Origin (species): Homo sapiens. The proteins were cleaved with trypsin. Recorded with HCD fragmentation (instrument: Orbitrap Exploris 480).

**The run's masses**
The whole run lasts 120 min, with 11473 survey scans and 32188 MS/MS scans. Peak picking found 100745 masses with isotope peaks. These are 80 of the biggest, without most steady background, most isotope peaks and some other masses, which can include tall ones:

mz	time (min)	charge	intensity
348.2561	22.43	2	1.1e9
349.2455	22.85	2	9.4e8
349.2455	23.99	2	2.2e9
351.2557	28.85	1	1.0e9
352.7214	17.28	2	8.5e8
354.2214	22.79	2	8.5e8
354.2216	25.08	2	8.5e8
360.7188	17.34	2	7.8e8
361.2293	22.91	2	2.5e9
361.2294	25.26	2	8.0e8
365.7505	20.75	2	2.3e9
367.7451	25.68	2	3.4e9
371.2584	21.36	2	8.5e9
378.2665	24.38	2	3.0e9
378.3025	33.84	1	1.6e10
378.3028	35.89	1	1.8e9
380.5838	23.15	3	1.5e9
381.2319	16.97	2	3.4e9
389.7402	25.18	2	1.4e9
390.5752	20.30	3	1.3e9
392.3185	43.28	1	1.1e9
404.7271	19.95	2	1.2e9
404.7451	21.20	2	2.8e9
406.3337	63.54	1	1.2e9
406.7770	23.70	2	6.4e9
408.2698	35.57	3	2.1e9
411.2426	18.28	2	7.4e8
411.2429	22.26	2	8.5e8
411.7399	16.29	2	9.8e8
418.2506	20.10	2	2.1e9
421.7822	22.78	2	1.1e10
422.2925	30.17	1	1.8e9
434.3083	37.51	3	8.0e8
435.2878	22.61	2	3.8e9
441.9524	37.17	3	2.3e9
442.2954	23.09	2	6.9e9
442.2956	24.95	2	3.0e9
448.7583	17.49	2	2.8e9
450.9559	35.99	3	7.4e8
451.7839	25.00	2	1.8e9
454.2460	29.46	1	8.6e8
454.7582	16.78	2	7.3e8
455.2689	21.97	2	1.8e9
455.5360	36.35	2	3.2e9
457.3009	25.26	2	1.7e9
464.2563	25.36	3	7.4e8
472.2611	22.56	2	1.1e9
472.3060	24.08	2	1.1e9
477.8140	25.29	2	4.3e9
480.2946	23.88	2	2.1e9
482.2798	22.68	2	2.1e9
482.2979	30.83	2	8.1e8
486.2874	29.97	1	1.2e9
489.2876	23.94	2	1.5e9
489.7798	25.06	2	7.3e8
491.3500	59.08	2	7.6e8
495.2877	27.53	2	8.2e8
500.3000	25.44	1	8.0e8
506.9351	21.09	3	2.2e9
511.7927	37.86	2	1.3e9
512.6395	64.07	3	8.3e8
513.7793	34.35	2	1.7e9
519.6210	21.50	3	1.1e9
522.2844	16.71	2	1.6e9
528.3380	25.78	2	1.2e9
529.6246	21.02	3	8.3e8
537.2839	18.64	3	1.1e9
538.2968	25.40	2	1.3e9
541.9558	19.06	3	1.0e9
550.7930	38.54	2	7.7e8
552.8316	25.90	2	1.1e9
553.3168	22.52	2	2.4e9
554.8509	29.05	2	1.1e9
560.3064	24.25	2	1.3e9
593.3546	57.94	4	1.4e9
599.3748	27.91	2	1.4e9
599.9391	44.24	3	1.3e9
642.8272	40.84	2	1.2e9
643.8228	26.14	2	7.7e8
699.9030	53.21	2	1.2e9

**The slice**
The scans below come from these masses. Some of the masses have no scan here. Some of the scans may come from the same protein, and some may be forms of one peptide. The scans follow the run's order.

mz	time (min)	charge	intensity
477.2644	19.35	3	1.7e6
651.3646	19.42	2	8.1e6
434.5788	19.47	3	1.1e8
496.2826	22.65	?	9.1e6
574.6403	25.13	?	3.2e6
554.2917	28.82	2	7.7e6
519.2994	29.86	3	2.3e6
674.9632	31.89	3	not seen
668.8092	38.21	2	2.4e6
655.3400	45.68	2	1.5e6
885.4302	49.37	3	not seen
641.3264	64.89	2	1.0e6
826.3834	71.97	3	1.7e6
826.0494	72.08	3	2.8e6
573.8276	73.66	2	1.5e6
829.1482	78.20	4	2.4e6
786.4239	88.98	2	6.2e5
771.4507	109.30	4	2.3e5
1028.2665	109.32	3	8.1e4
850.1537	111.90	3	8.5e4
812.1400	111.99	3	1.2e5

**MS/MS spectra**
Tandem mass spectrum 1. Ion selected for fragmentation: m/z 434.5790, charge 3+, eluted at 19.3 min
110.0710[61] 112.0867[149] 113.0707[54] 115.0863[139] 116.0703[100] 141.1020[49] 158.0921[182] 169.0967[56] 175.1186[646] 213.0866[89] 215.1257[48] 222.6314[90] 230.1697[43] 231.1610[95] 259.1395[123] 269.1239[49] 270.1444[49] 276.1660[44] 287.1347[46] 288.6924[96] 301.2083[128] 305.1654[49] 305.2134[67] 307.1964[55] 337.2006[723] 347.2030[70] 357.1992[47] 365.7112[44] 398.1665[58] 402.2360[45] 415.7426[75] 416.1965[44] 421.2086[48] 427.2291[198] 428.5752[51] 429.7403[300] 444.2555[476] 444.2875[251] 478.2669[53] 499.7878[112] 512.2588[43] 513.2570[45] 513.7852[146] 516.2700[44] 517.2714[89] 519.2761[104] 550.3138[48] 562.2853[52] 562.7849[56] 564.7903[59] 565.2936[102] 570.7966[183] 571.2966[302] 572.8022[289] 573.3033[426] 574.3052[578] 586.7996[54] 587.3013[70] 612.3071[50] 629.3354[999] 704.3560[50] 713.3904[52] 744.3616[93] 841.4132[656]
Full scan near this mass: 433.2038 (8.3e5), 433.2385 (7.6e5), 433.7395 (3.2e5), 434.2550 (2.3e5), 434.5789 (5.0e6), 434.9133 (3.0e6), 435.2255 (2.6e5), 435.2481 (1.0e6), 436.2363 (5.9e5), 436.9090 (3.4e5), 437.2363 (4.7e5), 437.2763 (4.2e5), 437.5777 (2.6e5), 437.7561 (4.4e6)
First choice: (tmtpro)-RPDGQPATR
Match confidence: confident
Source protein: Basement membrane-specific heparan sulfate proteoglycan core protein (HSPG2, P98160)
Ion assignments: 629.3354 (y6), 337.2006 (b3^2+), 841.4132 (y8), 175.1186 (y1), 444.2555 (y4), 429.7403 (b5^2+), 427.2291 (y4-17), 158.0921 (y1-17), 112.0867 (imm. R-17), 513.7852 (b7^2+), 259.1395 (y2-17), 231.1610 (b1^2+), 744.3616 (y7), 222.6314 (y4^2+), 213.0866 (int PD), 347.2030 (y3), 305.2134 (intact tag), 398.1665 (int PDGQ), 169.0967 (int PA), 478.2669 (b6^2+), 713.3904 (b4-17), 428.5752 (precursor-18^3+), 612.3071 (y6-17), 141.1020 (int PA-28), 270.1444 (int PAT), 421.2086 (y8^2+), 357.1992 (b4-17^2+), 276.1660 (y2), 365.7112 (b4^2+)

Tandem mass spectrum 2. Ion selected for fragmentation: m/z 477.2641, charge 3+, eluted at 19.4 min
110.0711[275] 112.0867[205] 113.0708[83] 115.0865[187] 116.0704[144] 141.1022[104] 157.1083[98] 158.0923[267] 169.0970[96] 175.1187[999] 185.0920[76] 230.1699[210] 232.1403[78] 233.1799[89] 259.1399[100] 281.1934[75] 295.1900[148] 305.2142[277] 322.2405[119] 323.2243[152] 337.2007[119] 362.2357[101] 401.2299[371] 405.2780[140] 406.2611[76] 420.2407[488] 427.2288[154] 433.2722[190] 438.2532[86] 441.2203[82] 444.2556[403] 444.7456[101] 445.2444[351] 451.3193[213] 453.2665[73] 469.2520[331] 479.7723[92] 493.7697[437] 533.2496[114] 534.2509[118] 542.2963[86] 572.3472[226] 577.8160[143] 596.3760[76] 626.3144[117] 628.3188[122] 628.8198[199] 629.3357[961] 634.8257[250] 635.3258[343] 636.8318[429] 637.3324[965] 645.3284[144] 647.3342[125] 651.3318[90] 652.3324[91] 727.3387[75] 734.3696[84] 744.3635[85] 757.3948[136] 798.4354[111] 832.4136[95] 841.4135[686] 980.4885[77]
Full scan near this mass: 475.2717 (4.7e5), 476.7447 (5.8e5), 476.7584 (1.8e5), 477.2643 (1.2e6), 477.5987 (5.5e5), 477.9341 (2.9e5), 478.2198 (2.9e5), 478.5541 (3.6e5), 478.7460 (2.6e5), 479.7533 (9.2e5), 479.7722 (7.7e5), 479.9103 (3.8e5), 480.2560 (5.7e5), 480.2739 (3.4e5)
Relative to scan 1, this peptide measures about 128.06 Da heavier. Shared peaks include that scan's y1, y4, y6, y7 and y8. Moved by the same mass, divided by the ion's charge: that scan's b1^2+ to 295.1900 (b2^2+ here), b3^2+ to 401.2299 (b4^2+ here), b5^2+ to 493.7697 (b6^2+ here), b6^2+ to 542.2963 (b7^2+ here), b7^2+ to 577.8160 (b8^2+ here).
First choice: (tmtpro)-QRPDGQPATR
Match confidence: confident
Source protein: Basement membrane-specific heparan sulfate proteoglycan core protein (HSPG2, P98160)
Ion assignments: 175.1187 (y1), 629.3357 (y6), 841.4135 (y8), 493.7697 (b6^2+), 444.2556 (y4), 401.2299 (b4^2+), 305.2142 (intact tag), 158.0923 (y1-17), 572.3472 (b2-17), 112.0867 (imm. R-17), 433.2722 (b1), 427.2288 (y4-17), 295.1900 (b2^2+), 577.8160 (b8^2+), 405.2780 (a1), 141.1022 (int PA-28), 259.1399 (y2-17), 157.1083 (y1-18), 169.0970 (int PA), 542.2963 (b7^2+), 744.3635 (y7), 980.4885 (y9-17), 727.3387 (y7-17)

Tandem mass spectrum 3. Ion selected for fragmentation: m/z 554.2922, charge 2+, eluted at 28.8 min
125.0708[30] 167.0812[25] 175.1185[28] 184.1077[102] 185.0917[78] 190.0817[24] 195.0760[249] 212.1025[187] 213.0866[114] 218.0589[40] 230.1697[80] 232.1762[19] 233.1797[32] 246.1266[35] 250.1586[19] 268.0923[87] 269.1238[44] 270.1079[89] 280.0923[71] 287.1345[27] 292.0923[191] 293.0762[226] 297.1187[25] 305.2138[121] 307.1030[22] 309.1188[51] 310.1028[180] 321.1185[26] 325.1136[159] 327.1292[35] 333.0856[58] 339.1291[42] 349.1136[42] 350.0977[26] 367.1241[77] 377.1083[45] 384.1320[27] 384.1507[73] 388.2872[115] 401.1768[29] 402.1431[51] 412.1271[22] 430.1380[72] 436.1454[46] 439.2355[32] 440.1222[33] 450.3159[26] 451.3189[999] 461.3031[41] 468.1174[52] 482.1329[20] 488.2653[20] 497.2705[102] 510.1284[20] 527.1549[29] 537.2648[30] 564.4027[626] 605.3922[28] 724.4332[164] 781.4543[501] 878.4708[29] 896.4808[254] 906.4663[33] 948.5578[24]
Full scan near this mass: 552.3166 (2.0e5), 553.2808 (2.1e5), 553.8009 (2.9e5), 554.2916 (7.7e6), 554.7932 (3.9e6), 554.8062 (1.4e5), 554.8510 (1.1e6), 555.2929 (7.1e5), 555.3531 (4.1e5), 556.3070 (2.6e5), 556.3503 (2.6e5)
First choice: NPDGC(cam)LK(tmtpro)
Match confidence: confident
Source protein: Basement membrane-specific heparan sulfate proteoglycan core protein (HSPG2, P98160)
Ion assignments: 451.3189 (y1), 564.4027 (y2), 781.4543 (y4), 896.4808 (y5), 195.0760 (b2-17), 212.1025 (b2), 310.1028 (b3-17), 724.4332 (y3), 305.2138 (intact tag), 213.0866 (int PD), 184.1077 (a2), 497.2705 (y6^2+), 270.1079 (int PDG), 185.0917 (int PD-28), 367.1241 (b4-17), 384.1507 (b4), 430.1380 (int PDGC(cam)), 333.0856 (int DGC(cam)), 309.1188 (b3-18), 218.0589 (int GC(cam)), 327.1292 (b3), 527.1549 (b5-17), 878.4708 (y5-18), 488.2653 (y6-18^2+)

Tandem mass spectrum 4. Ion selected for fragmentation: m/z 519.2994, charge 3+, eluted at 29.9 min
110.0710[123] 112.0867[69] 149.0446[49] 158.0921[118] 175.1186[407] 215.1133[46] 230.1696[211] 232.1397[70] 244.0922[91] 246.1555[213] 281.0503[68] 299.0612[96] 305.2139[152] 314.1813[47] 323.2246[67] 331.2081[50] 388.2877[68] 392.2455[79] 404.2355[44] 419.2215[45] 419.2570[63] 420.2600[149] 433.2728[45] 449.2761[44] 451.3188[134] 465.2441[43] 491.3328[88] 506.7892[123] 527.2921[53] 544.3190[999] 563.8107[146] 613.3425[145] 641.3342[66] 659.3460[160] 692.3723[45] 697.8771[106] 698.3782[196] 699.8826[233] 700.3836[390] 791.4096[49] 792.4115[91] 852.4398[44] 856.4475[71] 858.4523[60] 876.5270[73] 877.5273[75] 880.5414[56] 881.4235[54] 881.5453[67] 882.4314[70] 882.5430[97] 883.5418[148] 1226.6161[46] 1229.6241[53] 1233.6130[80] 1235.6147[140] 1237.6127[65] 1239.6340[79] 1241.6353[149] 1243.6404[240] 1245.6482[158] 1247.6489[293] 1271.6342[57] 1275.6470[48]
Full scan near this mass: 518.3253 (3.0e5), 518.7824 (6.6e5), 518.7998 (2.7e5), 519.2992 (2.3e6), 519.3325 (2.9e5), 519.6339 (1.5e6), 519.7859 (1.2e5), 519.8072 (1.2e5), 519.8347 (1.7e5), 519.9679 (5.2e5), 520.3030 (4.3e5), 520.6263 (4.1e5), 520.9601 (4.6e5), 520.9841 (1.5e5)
First choice: (tmtpro)-C(cam)K(tmtpro)N(deam)NVVGR
Match confidence: confident
Source protein: Basement membrane-specific heparan sulfate proteoglycan core protein (HSPG2, P98160)
Ion assignments: 544.3190 (y5), 175.1186 (y1), 659.3460 (y6), 305.2139 (intact tag), 563.8107 (b4^2+), 613.3425 (b5^2+), 506.7892 (b3^2+), 158.0921 (y1-17), 232.1397 (y2), 112.0867 (imm. R-17), 527.2921 (y5-17), 331.2081 (y3), 314.1813 (y3-17), 215.1133 (y2-17), 449.2761 (b2^2+), 465.2441 (b1)

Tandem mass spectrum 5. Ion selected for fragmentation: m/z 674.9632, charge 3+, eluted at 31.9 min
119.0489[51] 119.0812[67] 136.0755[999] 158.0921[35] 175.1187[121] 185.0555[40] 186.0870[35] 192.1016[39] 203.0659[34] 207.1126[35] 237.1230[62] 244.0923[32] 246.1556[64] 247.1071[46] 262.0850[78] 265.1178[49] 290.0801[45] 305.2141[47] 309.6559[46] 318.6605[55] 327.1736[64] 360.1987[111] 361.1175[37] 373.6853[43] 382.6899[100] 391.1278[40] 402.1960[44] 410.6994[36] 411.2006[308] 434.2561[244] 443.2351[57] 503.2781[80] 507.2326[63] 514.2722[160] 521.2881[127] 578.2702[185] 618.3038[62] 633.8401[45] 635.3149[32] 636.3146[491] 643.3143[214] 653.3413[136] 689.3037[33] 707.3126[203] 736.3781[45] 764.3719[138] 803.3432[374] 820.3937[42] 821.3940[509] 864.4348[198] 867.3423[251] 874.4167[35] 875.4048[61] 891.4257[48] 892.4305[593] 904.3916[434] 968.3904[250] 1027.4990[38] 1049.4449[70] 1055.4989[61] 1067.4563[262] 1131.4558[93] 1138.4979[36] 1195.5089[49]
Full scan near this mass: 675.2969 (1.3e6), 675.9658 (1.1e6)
First choice: (tmtpro)-ESDQGAYTC(cam)EAM(ox)NAR
Match confidence: confident
Source protein: Basement membrane-specific heparan sulfate proteoglycan core protein (HSPG2, P98160)
Ion assignments: 136.0755 (imm. Y), 892.4305 (b6), 821.3940 (b5), 636.3146 (b3), 904.3916 (y8-64), 803.3432 (y7-64), 1067.4563 (y9-64), 867.3423 (y7), 968.3904 (y8), 434.2561 (b1), 643.3143 (y6-64), 707.3126 (y6), 864.4348 (a6), 578.2702 (y5), 514.2722 (y5-64), 764.3719 (b4), 521.2881 (b2), 175.1187 (y1), 360.1987 (y3), 1131.4558 (y9), 503.2781 (b2-18), 262.0850 (int TC(cam)), 246.1556 (y2), 507.2326 (y4), 237.1230 (int YT-28), 618.3038 (b3-18), 875.4048 (b6-17), 1055.4989 (b7), 443.2351 (y4-64), 1195.5089 (y11-64), 265.1178 (int YT), 305.2141 (intact tag), 247.1071 (int YT-18), 290.0801 (int C(cam)E), 736.3781 (a4), 185.0555 (int SD-18), 391.1278 (int TC(cam)E), 1027.4990 (a7), 361.1175 (int C(cam)EA), 1138.4979 (y10-64), 874.4167 (b6-18), 186.0870 (int QG), 158.0921 (y1-17), 203.0659 (int SD), 689.3037 (y6-18), 244.0923 (int DQ)

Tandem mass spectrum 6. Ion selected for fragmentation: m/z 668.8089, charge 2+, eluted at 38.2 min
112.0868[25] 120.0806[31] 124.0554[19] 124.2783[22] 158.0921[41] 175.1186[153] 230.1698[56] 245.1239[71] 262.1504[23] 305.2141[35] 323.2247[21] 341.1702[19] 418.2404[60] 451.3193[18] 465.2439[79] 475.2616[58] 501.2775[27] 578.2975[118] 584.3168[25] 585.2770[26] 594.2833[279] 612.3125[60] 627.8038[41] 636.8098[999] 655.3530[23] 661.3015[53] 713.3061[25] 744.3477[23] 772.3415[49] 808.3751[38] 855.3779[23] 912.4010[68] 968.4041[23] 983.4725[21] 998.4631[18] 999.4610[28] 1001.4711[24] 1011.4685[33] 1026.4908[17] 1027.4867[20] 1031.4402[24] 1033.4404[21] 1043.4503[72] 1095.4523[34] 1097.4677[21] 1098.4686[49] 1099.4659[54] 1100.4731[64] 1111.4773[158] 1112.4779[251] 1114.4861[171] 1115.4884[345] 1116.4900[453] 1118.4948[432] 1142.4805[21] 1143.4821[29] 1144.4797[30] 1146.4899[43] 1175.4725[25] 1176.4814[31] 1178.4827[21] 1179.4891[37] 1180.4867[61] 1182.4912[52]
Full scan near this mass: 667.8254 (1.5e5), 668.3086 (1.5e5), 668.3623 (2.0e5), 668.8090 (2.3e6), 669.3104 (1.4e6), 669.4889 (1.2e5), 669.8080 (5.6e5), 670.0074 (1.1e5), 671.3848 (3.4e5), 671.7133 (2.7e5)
First choice: (tmtpro)-C(cam)FC(cam)M(ox)GVSR
Match confidence: fairly confident
Source protein: Basement membrane-specific heparan sulfate proteoglycan core protein (HSPG2, P98160)
Ion assignments: 636.8098 (precursor-64^2+), 175.1186 (y1), 465.2439 (b1), 245.1239 (y2-17), 912.4010 (b5-64), 418.2404 (y4), 612.3125 (b2), 772.3415 (b3), 158.0921 (y1-17), 808.3751 (y7-64), 305.2141 (intact tag), 1011.4685 (b6-64), 120.0806 (imm. F), 1144.4797 (b7-18), 501.2775 (y5-64), 584.3168 (a2), 112.0868 (imm. R-17), 855.3779 (b4-64), 262.1504 (y2), 744.3477 (a3)

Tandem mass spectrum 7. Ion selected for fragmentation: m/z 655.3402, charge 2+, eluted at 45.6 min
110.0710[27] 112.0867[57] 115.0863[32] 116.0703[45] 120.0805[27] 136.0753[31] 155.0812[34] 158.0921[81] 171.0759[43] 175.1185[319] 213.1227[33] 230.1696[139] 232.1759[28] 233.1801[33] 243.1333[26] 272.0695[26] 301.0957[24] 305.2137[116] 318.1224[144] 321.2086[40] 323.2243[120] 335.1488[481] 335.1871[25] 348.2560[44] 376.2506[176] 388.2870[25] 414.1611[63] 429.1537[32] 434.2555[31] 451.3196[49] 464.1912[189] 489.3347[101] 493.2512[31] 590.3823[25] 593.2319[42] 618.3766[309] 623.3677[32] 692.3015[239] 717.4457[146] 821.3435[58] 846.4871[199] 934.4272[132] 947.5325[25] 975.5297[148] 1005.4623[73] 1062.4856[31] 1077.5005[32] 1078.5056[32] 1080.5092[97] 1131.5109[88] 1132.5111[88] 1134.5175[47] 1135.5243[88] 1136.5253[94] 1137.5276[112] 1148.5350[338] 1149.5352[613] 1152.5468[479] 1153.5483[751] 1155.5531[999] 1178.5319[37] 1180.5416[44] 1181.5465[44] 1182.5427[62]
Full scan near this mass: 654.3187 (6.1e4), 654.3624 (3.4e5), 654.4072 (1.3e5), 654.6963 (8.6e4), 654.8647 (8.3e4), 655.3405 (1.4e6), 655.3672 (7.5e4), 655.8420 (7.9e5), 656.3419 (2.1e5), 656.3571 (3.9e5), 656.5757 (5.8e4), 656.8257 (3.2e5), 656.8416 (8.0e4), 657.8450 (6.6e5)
First choice: (tmtpro)-ALEVEEC(cam)R
Match confidence: confident
Source protein: Basement membrane-specific heparan sulfate proteoglycan core protein (HSPG2, P98160)
Ion assignments: 335.1488 (y2), 175.1185 (y1), 618.3766 (b3), 692.3015 (y5), 846.4871 (b5), 464.1912 (y3), 376.2506 (b1), 975.5297 (b6), 717.4457 (b4), 318.1224 (y2-17), 934.4272 (y7), 305.2137 (intact tag), 489.3347 (b2), 158.0921 (y1-17), 821.3435 (y6), 112.0867 (imm. R-17), 348.2560 (a1), 593.2319 (y4), 590.3823 (a3), 947.5325 (a6)

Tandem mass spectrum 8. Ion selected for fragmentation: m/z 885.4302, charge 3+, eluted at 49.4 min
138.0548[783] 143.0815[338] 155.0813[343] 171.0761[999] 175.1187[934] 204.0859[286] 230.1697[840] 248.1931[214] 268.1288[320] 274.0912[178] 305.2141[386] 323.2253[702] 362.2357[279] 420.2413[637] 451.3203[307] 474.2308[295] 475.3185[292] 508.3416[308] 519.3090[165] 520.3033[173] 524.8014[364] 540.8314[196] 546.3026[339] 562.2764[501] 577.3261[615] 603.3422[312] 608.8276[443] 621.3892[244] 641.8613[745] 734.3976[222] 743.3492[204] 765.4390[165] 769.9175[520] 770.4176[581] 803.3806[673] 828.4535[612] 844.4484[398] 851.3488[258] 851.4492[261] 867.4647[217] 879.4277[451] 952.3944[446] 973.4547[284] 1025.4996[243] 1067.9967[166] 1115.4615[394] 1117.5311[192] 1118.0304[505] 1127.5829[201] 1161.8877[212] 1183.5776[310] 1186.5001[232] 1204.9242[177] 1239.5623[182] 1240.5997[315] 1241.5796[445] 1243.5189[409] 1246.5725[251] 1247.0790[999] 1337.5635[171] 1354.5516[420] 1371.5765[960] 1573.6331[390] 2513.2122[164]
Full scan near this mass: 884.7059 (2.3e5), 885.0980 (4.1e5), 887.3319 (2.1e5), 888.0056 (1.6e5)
First choice: (tmtpro)-DVK(tmtpro)ESDQGAYTC(cam)EAMNAR via the M+1 peak
Match confidence: confident
Source protein: Basement membrane-specific heparan sulfate proteoglycan core protein (HSPG2, P98160)
Ion assignments: 1371.5765 (y12), 175.1187 (y1), 641.8613 (b6^2+), 420.2413 (b1), 770.4176 (b9^2+ iso1), 769.9175 (b9^2+), 1118.0304 (y17^2+ iso1), 562.2764 (y5), 879.4277 (precursor-17^3+), 952.3944 (y8), 1354.5516 (y12-17), 1243.5189 (y11), 1115.4615 (y9), 1573.6331 (y14), 305.2141 (intact tag), 851.4492 (b10^2+), 851.3488 (y7), 1186.5001 (y10), 734.3976 (b8^2+), 540.8314 (b4^2+), 1117.5311 (y17^2+), 1067.9967 (y16^2+), 519.3090 (b2)

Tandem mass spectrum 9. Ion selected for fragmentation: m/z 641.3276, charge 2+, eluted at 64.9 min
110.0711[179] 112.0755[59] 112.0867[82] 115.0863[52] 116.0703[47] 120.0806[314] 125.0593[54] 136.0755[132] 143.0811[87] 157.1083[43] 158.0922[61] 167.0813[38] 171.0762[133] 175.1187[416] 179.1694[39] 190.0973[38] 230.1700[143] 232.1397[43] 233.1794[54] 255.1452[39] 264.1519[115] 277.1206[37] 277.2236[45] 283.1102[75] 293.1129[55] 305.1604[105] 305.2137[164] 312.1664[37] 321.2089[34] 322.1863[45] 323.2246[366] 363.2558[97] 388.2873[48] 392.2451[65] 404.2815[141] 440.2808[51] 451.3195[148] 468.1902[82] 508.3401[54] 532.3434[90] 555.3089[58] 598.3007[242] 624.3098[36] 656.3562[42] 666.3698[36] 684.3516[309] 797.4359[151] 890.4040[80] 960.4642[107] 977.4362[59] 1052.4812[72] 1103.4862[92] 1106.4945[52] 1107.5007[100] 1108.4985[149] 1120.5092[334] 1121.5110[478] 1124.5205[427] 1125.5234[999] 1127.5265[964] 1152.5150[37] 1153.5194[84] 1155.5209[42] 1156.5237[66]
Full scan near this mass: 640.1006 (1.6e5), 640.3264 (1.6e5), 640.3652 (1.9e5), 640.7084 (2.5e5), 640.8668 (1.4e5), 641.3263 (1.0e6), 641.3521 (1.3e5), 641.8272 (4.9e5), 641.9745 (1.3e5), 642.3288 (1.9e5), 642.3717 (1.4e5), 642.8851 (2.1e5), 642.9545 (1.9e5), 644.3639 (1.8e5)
First choice: (tmtpro)-SYEIM(diox)FR
Match confidence: fairly confident
Source protein: Basement membrane-specific heparan sulfate proteoglycan core protein (HSPG2, P98160)
Ion assignments: 175.1187 (y1), 120.0806 (imm. F), 684.3516 (b3), 598.3007 (y4), 305.2137 (intact tag), 797.4359 (b4), 136.0755 (imm. Y), 960.4642 (b5), 305.1604 (y2-17), 468.1902 (y3-17), 112.0867 (imm. R-17), 890.4040 (y6), 392.2451 (b1), 158.0922 (y1-17), 555.3089 (b2), 322.1863 (y2), 157.1083 (y1-18), 656.3562 (a3)

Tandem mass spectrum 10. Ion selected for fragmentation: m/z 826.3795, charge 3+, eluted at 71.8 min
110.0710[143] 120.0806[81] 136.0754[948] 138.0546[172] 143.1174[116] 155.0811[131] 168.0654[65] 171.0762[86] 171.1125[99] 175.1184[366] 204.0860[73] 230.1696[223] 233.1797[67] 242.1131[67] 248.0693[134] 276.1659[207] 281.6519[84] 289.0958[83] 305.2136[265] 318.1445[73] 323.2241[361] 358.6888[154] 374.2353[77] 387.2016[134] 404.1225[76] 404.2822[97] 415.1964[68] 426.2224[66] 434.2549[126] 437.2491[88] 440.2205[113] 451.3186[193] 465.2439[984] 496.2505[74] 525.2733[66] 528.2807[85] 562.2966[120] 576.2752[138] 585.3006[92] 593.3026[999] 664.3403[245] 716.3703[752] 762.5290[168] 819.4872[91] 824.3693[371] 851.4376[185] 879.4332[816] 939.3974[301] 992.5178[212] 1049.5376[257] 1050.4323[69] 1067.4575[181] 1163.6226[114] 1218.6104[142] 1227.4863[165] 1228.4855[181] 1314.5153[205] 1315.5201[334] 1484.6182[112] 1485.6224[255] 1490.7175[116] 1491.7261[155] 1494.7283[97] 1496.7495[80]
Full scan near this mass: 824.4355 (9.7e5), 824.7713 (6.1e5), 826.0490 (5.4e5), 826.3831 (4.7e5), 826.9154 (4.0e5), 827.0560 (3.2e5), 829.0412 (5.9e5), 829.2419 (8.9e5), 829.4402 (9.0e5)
First choice: (tmtpro)-C(cam)PPGYIGLSC(cam)QDC(cam)APGYTR via the M+1 peak
Match confidence: fairly confident
Source protein: Basement membrane-specific heparan sulfate proteoglycan core protein (HSPG2, P98160)
Ion assignments: 593.3026 (y5), 465.2439 (b1), 136.0754 (imm. Y), 879.4332 (b5), 716.3703 (b4), 824.3693 (y7), 175.1184 (y1), 1315.5201 (y11 iso1), 939.3974 (y8), 305.2136 (intact tag), 1049.5376 (b7), 1485.6224 (y13 iso1), 664.3403 (y6), 992.5178 (b6), 276.1659 (y2), 1314.5153 (y11), 851.4376 (a5), 1067.4575 (y9), 1228.4855 (y10 iso1), 1227.4863 (y10), 576.2752 (y5-17), 248.0693 (int SC(cam)), 155.0811 (int PG), 562.2966 (b2), 143.1174 (int IG-28), 1484.6182 (y13), 171.1125 (int IG), 585.3006 (int PPGYIG), 437.2491 (a1), 528.2807 (int PPGYI), 289.0958 (int C(cam)Q), 404.1225 (int C(cam)QD), 496.2505 (y4), 318.1445 (int PGY), 1050.4323 (y9-17), 415.1964 (int PPGY)

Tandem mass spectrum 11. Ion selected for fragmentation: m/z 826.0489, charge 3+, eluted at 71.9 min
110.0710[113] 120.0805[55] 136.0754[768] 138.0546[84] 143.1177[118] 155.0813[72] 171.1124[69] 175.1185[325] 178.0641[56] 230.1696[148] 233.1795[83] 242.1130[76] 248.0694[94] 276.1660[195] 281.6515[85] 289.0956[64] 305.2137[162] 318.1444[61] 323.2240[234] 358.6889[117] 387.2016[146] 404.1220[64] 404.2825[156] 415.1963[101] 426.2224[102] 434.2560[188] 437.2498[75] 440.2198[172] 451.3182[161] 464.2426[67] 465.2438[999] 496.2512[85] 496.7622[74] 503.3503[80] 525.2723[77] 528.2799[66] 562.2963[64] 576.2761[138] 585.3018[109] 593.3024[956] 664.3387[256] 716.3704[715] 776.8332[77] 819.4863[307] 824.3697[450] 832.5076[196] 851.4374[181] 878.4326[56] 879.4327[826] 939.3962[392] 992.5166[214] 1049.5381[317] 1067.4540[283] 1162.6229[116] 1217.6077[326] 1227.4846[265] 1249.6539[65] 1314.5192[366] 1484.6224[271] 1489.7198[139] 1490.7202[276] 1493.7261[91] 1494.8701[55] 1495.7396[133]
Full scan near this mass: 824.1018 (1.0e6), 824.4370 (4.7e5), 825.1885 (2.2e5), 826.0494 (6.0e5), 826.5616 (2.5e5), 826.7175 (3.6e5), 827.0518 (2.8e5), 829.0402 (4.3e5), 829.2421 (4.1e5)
First choice: (tmtpro)-C(cam)PPGYIGLSC(cam)QDC(cam)APGYTR
Match confidence: confident
Source protein: Basement membrane-specific heparan sulfate proteoglycan core protein (HSPG2, P98160)
Ion assignments: 465.2438 (b1), 593.3024 (y5), 879.4327 (b5), 136.0754 (imm. Y), 716.3704 (b4), 824.3697 (y7), 939.3962 (y8), 1314.5192 (y11), 175.1185 (y1), 1049.5381 (b7), 1067.4540 (y9), 1484.6224 (y13), 1227.4846 (y10), 664.3387 (y6), 992.5166 (b6), 276.1660 (y2), 851.4374 (a5), 305.2137 (intact tag), 576.2761 (y5-17), 143.1177 (int IG-28), 1162.6229 (b8), 585.3018 (int PPGYIG), 415.1963 (int PPGY), 248.0694 (int SC(cam)), 496.2512 (y4), 437.2498 (a1), 155.0813 (int PG), 171.1124 (int IG), 528.2799 (int PPGYI), 1249.6539 (b9), 289.0956 (int C(cam)Q), 404.1220 (int C(cam)QD), 562.2963 (b2), 318.1444 (int PGY)

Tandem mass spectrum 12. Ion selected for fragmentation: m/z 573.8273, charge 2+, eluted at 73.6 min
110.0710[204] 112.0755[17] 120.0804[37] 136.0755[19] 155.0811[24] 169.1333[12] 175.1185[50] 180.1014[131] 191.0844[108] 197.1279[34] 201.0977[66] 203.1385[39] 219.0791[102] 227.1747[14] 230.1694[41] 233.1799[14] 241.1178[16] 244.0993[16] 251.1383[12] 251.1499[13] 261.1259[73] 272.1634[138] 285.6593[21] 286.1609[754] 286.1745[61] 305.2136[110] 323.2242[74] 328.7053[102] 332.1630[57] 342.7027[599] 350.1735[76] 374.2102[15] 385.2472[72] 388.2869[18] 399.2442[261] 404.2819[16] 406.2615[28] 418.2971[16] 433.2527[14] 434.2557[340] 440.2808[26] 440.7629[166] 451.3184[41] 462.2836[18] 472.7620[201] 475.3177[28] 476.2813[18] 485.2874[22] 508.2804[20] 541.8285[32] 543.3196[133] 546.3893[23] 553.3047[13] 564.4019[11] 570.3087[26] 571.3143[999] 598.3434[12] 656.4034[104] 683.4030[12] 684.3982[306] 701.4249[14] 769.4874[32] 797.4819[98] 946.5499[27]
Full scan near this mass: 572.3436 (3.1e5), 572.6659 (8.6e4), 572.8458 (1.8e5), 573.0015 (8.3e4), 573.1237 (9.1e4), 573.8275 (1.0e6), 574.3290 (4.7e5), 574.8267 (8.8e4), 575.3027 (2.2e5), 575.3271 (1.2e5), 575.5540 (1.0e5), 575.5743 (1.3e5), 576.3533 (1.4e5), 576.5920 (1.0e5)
First choice: (tmtpro)-EHLLM(ox)AL
Match confidence: confident
Source protein: Basement membrane-specific heparan sulfate proteoglycan core protein (HSPG2, P98160)
Ion assignments: 571.3143 (b2), 434.2557 (b1), 684.3982 (b3), 399.2442 (b4^2+), 110.0710 (imm. H), 472.7620 (b5^2+), 543.3196 (a2), 305.2136 (intact tag), 191.0844 (int M(ox)A-28), 656.4034 (a3), 219.0791 (int M(ox)A), 797.4819 (b4), 350.1735 (y3), 261.1259 (int LM(ox)), 286.1745 (y3-64), 332.1630 (y3-18), 203.1385 (y2), 541.8285 (precursor-64^2+), 769.4874 (a4), 406.2615 (a1), 508.2804 (b6^2+), 374.2102 (int LLM(ox)), 227.1747 (int LL), 553.3047 (b2-18), 251.1499 (int HL)

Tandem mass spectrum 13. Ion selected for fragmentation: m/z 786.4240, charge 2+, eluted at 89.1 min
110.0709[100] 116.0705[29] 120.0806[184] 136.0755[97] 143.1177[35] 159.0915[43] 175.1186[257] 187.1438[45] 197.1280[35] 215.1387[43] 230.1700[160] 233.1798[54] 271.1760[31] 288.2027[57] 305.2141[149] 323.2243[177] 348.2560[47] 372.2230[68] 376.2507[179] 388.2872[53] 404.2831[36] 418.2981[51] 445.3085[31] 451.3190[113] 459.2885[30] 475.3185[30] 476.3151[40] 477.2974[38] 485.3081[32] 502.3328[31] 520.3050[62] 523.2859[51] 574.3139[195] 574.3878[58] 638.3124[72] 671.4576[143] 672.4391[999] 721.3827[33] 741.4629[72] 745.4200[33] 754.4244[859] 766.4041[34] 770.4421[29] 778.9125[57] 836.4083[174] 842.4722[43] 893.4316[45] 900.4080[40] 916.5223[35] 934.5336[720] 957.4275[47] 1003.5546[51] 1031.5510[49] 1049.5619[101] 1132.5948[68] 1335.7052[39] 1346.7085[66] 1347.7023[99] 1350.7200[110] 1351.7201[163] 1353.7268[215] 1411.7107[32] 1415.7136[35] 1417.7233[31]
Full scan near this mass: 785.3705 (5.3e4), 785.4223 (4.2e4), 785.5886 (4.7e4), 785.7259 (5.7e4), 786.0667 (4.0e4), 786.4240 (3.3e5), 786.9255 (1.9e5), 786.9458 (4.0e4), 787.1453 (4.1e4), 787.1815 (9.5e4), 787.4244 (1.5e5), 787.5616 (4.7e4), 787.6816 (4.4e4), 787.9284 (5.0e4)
First choice: (tmtpro)-AM(ox)DFN(deam)GILTIR
Match confidence: confident
Source protein: Basement membrane-specific heparan sulfate proteoglycan core protein (HSPG2, P98160)
Ion assignments: 672.4391 (y6), 754.4244 (precursor-64^2+), 934.5336 (y8), 175.1186 (y1), 574.3139 (b3-64), 120.0806 (imm. F), 376.2507 (b1), 836.4083 (b5-64), 305.2141 (intact tag), 1049.5619 (y9), 638.3124 (b3), 1132.5948 (y10-64), 372.2230 (y3-17), 288.2027 (y2), 523.2859 (b2), 1031.5510 (y9-18), 348.2560 (a1), 957.4275 (b6), 187.1438 (int LT-28), 893.4316 (b6-64), 215.1387 (int LT), 900.4080 (b5), 916.5223 (y8-18), 197.1280 (int LT-18), 721.3827 (b4-64), 485.3081 (y4-17), 271.1760 (y2-17), 502.3328 (y4), 459.2885 (b2-64), 770.4421 (y7-17)

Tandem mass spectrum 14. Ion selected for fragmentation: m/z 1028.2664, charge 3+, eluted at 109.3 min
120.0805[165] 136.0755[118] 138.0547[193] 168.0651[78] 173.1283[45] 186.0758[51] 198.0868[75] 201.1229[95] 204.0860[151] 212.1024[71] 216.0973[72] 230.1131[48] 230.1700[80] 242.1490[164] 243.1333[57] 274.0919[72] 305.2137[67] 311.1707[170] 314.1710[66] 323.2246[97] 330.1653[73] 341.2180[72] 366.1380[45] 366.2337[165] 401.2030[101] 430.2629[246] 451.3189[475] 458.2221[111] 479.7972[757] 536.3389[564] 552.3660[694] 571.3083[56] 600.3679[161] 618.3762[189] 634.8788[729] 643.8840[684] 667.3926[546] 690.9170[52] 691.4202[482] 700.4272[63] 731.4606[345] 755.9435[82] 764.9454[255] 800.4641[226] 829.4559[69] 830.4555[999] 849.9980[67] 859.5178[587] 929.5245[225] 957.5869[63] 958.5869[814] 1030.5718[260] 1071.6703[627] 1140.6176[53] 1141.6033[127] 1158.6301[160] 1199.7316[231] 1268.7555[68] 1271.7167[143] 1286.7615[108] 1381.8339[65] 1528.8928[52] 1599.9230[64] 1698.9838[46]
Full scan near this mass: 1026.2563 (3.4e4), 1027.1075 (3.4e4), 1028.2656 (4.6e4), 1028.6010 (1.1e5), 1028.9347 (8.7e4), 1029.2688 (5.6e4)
First choice: (tmtpro)-AELLQVLQSLEAVLIQTVYN(deam)TK(tmtpro)
Match confidence: confident
Source protein: Basement membrane-specific heparan sulfate proteoglycan core protein (HSPG2, P98160)
Ion assignments: 830.4555 (y4), 958.5869 (b6), 552.3660 (y2), 1071.6703 (b7), 859.5178 (b5), 667.3926 (y3), 451.3189 (y1), 731.4606 (b4), 1030.5718 (y6), 1199.7316 (b8), 929.5245 (y5), 618.3762 (b3), 242.1490 (int LQ), 600.3679 (b3-18), 1158.6301 (y7), 1271.7167 (y8), 1141.6033 (y7-17), 136.0755 (imm. Y), 458.2221 (int QSLE), 1286.7615 (b9), 401.2030 (int SLEA), 201.1229 (int SL), 198.0868 (int QS-18), 330.1653 (int SLE), 216.0973 (int QS), 341.2180 (int LQV), 212.1024 (int QT-18), 1268.7555 (b9-18), 305.2137 (intact tag), 314.1710 (int LEA), 1381.8339 (b10-18), 1599.9230 (b12), 243.1333 (int EL), 571.3083 (y7-17^2+), 1140.6176 (y7-18), 1528.8928 (b11), 230.1131 (int QT), 1698.9838 (b13), 173.1283 (int SL-28)

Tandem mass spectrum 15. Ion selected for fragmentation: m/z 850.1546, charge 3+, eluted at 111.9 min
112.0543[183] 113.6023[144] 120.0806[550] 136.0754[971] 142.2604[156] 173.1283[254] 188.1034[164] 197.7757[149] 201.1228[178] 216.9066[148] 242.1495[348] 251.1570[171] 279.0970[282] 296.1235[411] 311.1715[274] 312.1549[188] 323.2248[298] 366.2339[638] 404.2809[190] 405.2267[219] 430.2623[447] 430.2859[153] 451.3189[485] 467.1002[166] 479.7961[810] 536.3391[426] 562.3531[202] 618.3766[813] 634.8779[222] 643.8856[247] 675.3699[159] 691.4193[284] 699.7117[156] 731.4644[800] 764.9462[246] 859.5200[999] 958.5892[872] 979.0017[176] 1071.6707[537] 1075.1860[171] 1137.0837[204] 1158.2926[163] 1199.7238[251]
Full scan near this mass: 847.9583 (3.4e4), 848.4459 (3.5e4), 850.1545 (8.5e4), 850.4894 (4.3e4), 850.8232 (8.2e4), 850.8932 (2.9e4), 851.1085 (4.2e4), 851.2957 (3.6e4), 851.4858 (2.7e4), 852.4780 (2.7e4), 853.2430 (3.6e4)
Compared with scan 14, this peptide measures about 534.34 Da lighter. Recurring here: that scan's b3, b4, b5, b6, b7 and b8. Moved by the same mass: that scan's y4 to 296.1235 (y2 here).
First choice: (tmtpro)-AELLQVLQSLEAVLIQTVYN
Match confidence: fairly confident
Source protein: Basement membrane-specific heparan sulfate proteoglycan core protein (HSPG2, P98160)
Ion assignments: 859.5200 (b5), 136.0754 (imm. Y), 958.5892 (b6), 618.3766 (b3), 731.4644 (b4), 1071.6707 (b7), 296.1235 (y2), 279.0970 (y2-17), 1199.7238 (b8)

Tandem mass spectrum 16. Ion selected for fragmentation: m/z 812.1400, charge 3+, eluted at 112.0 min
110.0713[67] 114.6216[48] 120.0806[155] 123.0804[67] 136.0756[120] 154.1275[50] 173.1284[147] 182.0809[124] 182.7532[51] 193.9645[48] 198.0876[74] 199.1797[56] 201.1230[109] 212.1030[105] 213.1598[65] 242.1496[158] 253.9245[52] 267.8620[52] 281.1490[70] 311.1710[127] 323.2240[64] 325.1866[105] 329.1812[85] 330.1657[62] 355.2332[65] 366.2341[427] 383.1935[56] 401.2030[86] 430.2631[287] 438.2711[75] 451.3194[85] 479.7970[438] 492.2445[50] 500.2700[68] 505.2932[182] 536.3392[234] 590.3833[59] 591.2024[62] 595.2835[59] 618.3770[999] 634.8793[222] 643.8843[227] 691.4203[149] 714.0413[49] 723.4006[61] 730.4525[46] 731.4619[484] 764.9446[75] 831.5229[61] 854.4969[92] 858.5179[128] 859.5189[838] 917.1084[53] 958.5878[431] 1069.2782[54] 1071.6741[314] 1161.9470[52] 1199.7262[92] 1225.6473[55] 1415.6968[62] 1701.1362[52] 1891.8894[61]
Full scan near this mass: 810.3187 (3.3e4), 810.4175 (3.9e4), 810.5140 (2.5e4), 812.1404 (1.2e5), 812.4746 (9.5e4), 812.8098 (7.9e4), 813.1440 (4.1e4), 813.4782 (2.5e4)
Relative to scan 15, this peptide measures about 114.04 Da lighter. Shared peaks include that scan's b3, b4, b5, b6, b7 and b8. Moved by the same mass: scan 15's y2 to 182.0809 (y1 here).
First choice: (tmtpro)-AELLQVLQSLEAVLIQTVY
Match confidence: confident
Source protein: Basement membrane-specific heparan sulfate proteoglycan core protein (HSPG2, P98160)
Ion assignments: 618.3770 (b3), 859.5189 (b5), 731.4619 (b4), 958.5878 (b6), 1071.6741 (b7), 505.2932 (b2), 242.1496 (int LQ), 173.1284 (int SL-28), 311.1710 (int LQS-18), 182.0809 (y1), 136.0756 (imm. Y), 201.1230 (int SL), 1199.7262 (b8), 401.2030 (int SLEA), 329.1812 (int LQS), 281.1490 (y2), 355.2332 (int LLQ), 213.1598 (int VL), 330.1657 (int SLE), 831.5229 (a5), 590.3833 (a3), 492.2445 (y4-18)

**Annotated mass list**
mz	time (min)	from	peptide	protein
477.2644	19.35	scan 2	(tmtpro)-QRPDGQPATR	HSPG2
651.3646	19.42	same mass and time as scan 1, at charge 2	(tmtpro)-RPDGQPATR	HSPG2
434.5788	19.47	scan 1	(tmtpro)-RPDGQPATR	HSPG2
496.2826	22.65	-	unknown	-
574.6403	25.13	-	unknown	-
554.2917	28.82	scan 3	NPDGC(cam)LK(tmtpro)	HSPG2
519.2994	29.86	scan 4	(tmtpro)-C(cam)K(tmtpro)N(deam)NVVGR	HSPG2
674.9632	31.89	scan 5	(tmtpro)-ESDQGAYTC(cam)EAM(ox)NAR	HSPG2
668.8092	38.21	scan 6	(tmtpro)-C(cam)FC(cam)M(ox)GVSR	HSPG2
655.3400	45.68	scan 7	(tmtpro)-ALEVEEC(cam)R	HSPG2
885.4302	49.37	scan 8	(tmtpro)-DVK(tmtpro)ESDQGAYTC(cam)EAMNAR via the M+1 peak	HSPG2
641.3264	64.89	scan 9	(tmtpro)-SYEIM(diox)FR	HSPG2
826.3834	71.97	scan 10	(tmtpro)-C(cam)PPGYIGLSC(cam)QDC(cam)APGYTR via the M+1 peak	HSPG2
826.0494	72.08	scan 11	(tmtpro)-C(cam)PPGYIGLSC(cam)QDC(cam)APGYTR	HSPG2
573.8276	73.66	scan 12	(tmtpro)-EHLLM(ox)AL	HSPG2
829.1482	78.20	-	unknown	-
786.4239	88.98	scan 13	(tmtpro)-AM(ox)DFN(deam)GILTIR	HSPG2
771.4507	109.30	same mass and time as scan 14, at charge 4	(tmtpro)-AELLQVLQSLEAVLIQTVYN(deam)TK(tmtpro)	HSPG2
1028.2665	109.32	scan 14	(tmtpro)-AELLQVLQSLEAVLIQTVYN(deam)TK(tmtpro)	HSPG2
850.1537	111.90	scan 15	(tmtpro)-AELLQVLQSLEAVLIQTVYN	HSPG2
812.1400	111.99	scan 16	(tmtpro)-AELLQVLQSLEAVLIQTVY	HSPG2

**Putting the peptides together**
- Scans 1, 2, 3, 4, 5, 6, 7, 8, 9, 10, 11, 12, 13, 14, 15 and 16: 15 peptides of Basement membrane-specific heparan sulfate proteoglycan core protein (HSPG2, P98160). These scans cover residues 468-485, 680-701, 894-901, 917-931, 1065-1081, 1458-1464, 1524-1550 and 1818-1828 of its 4391 residues.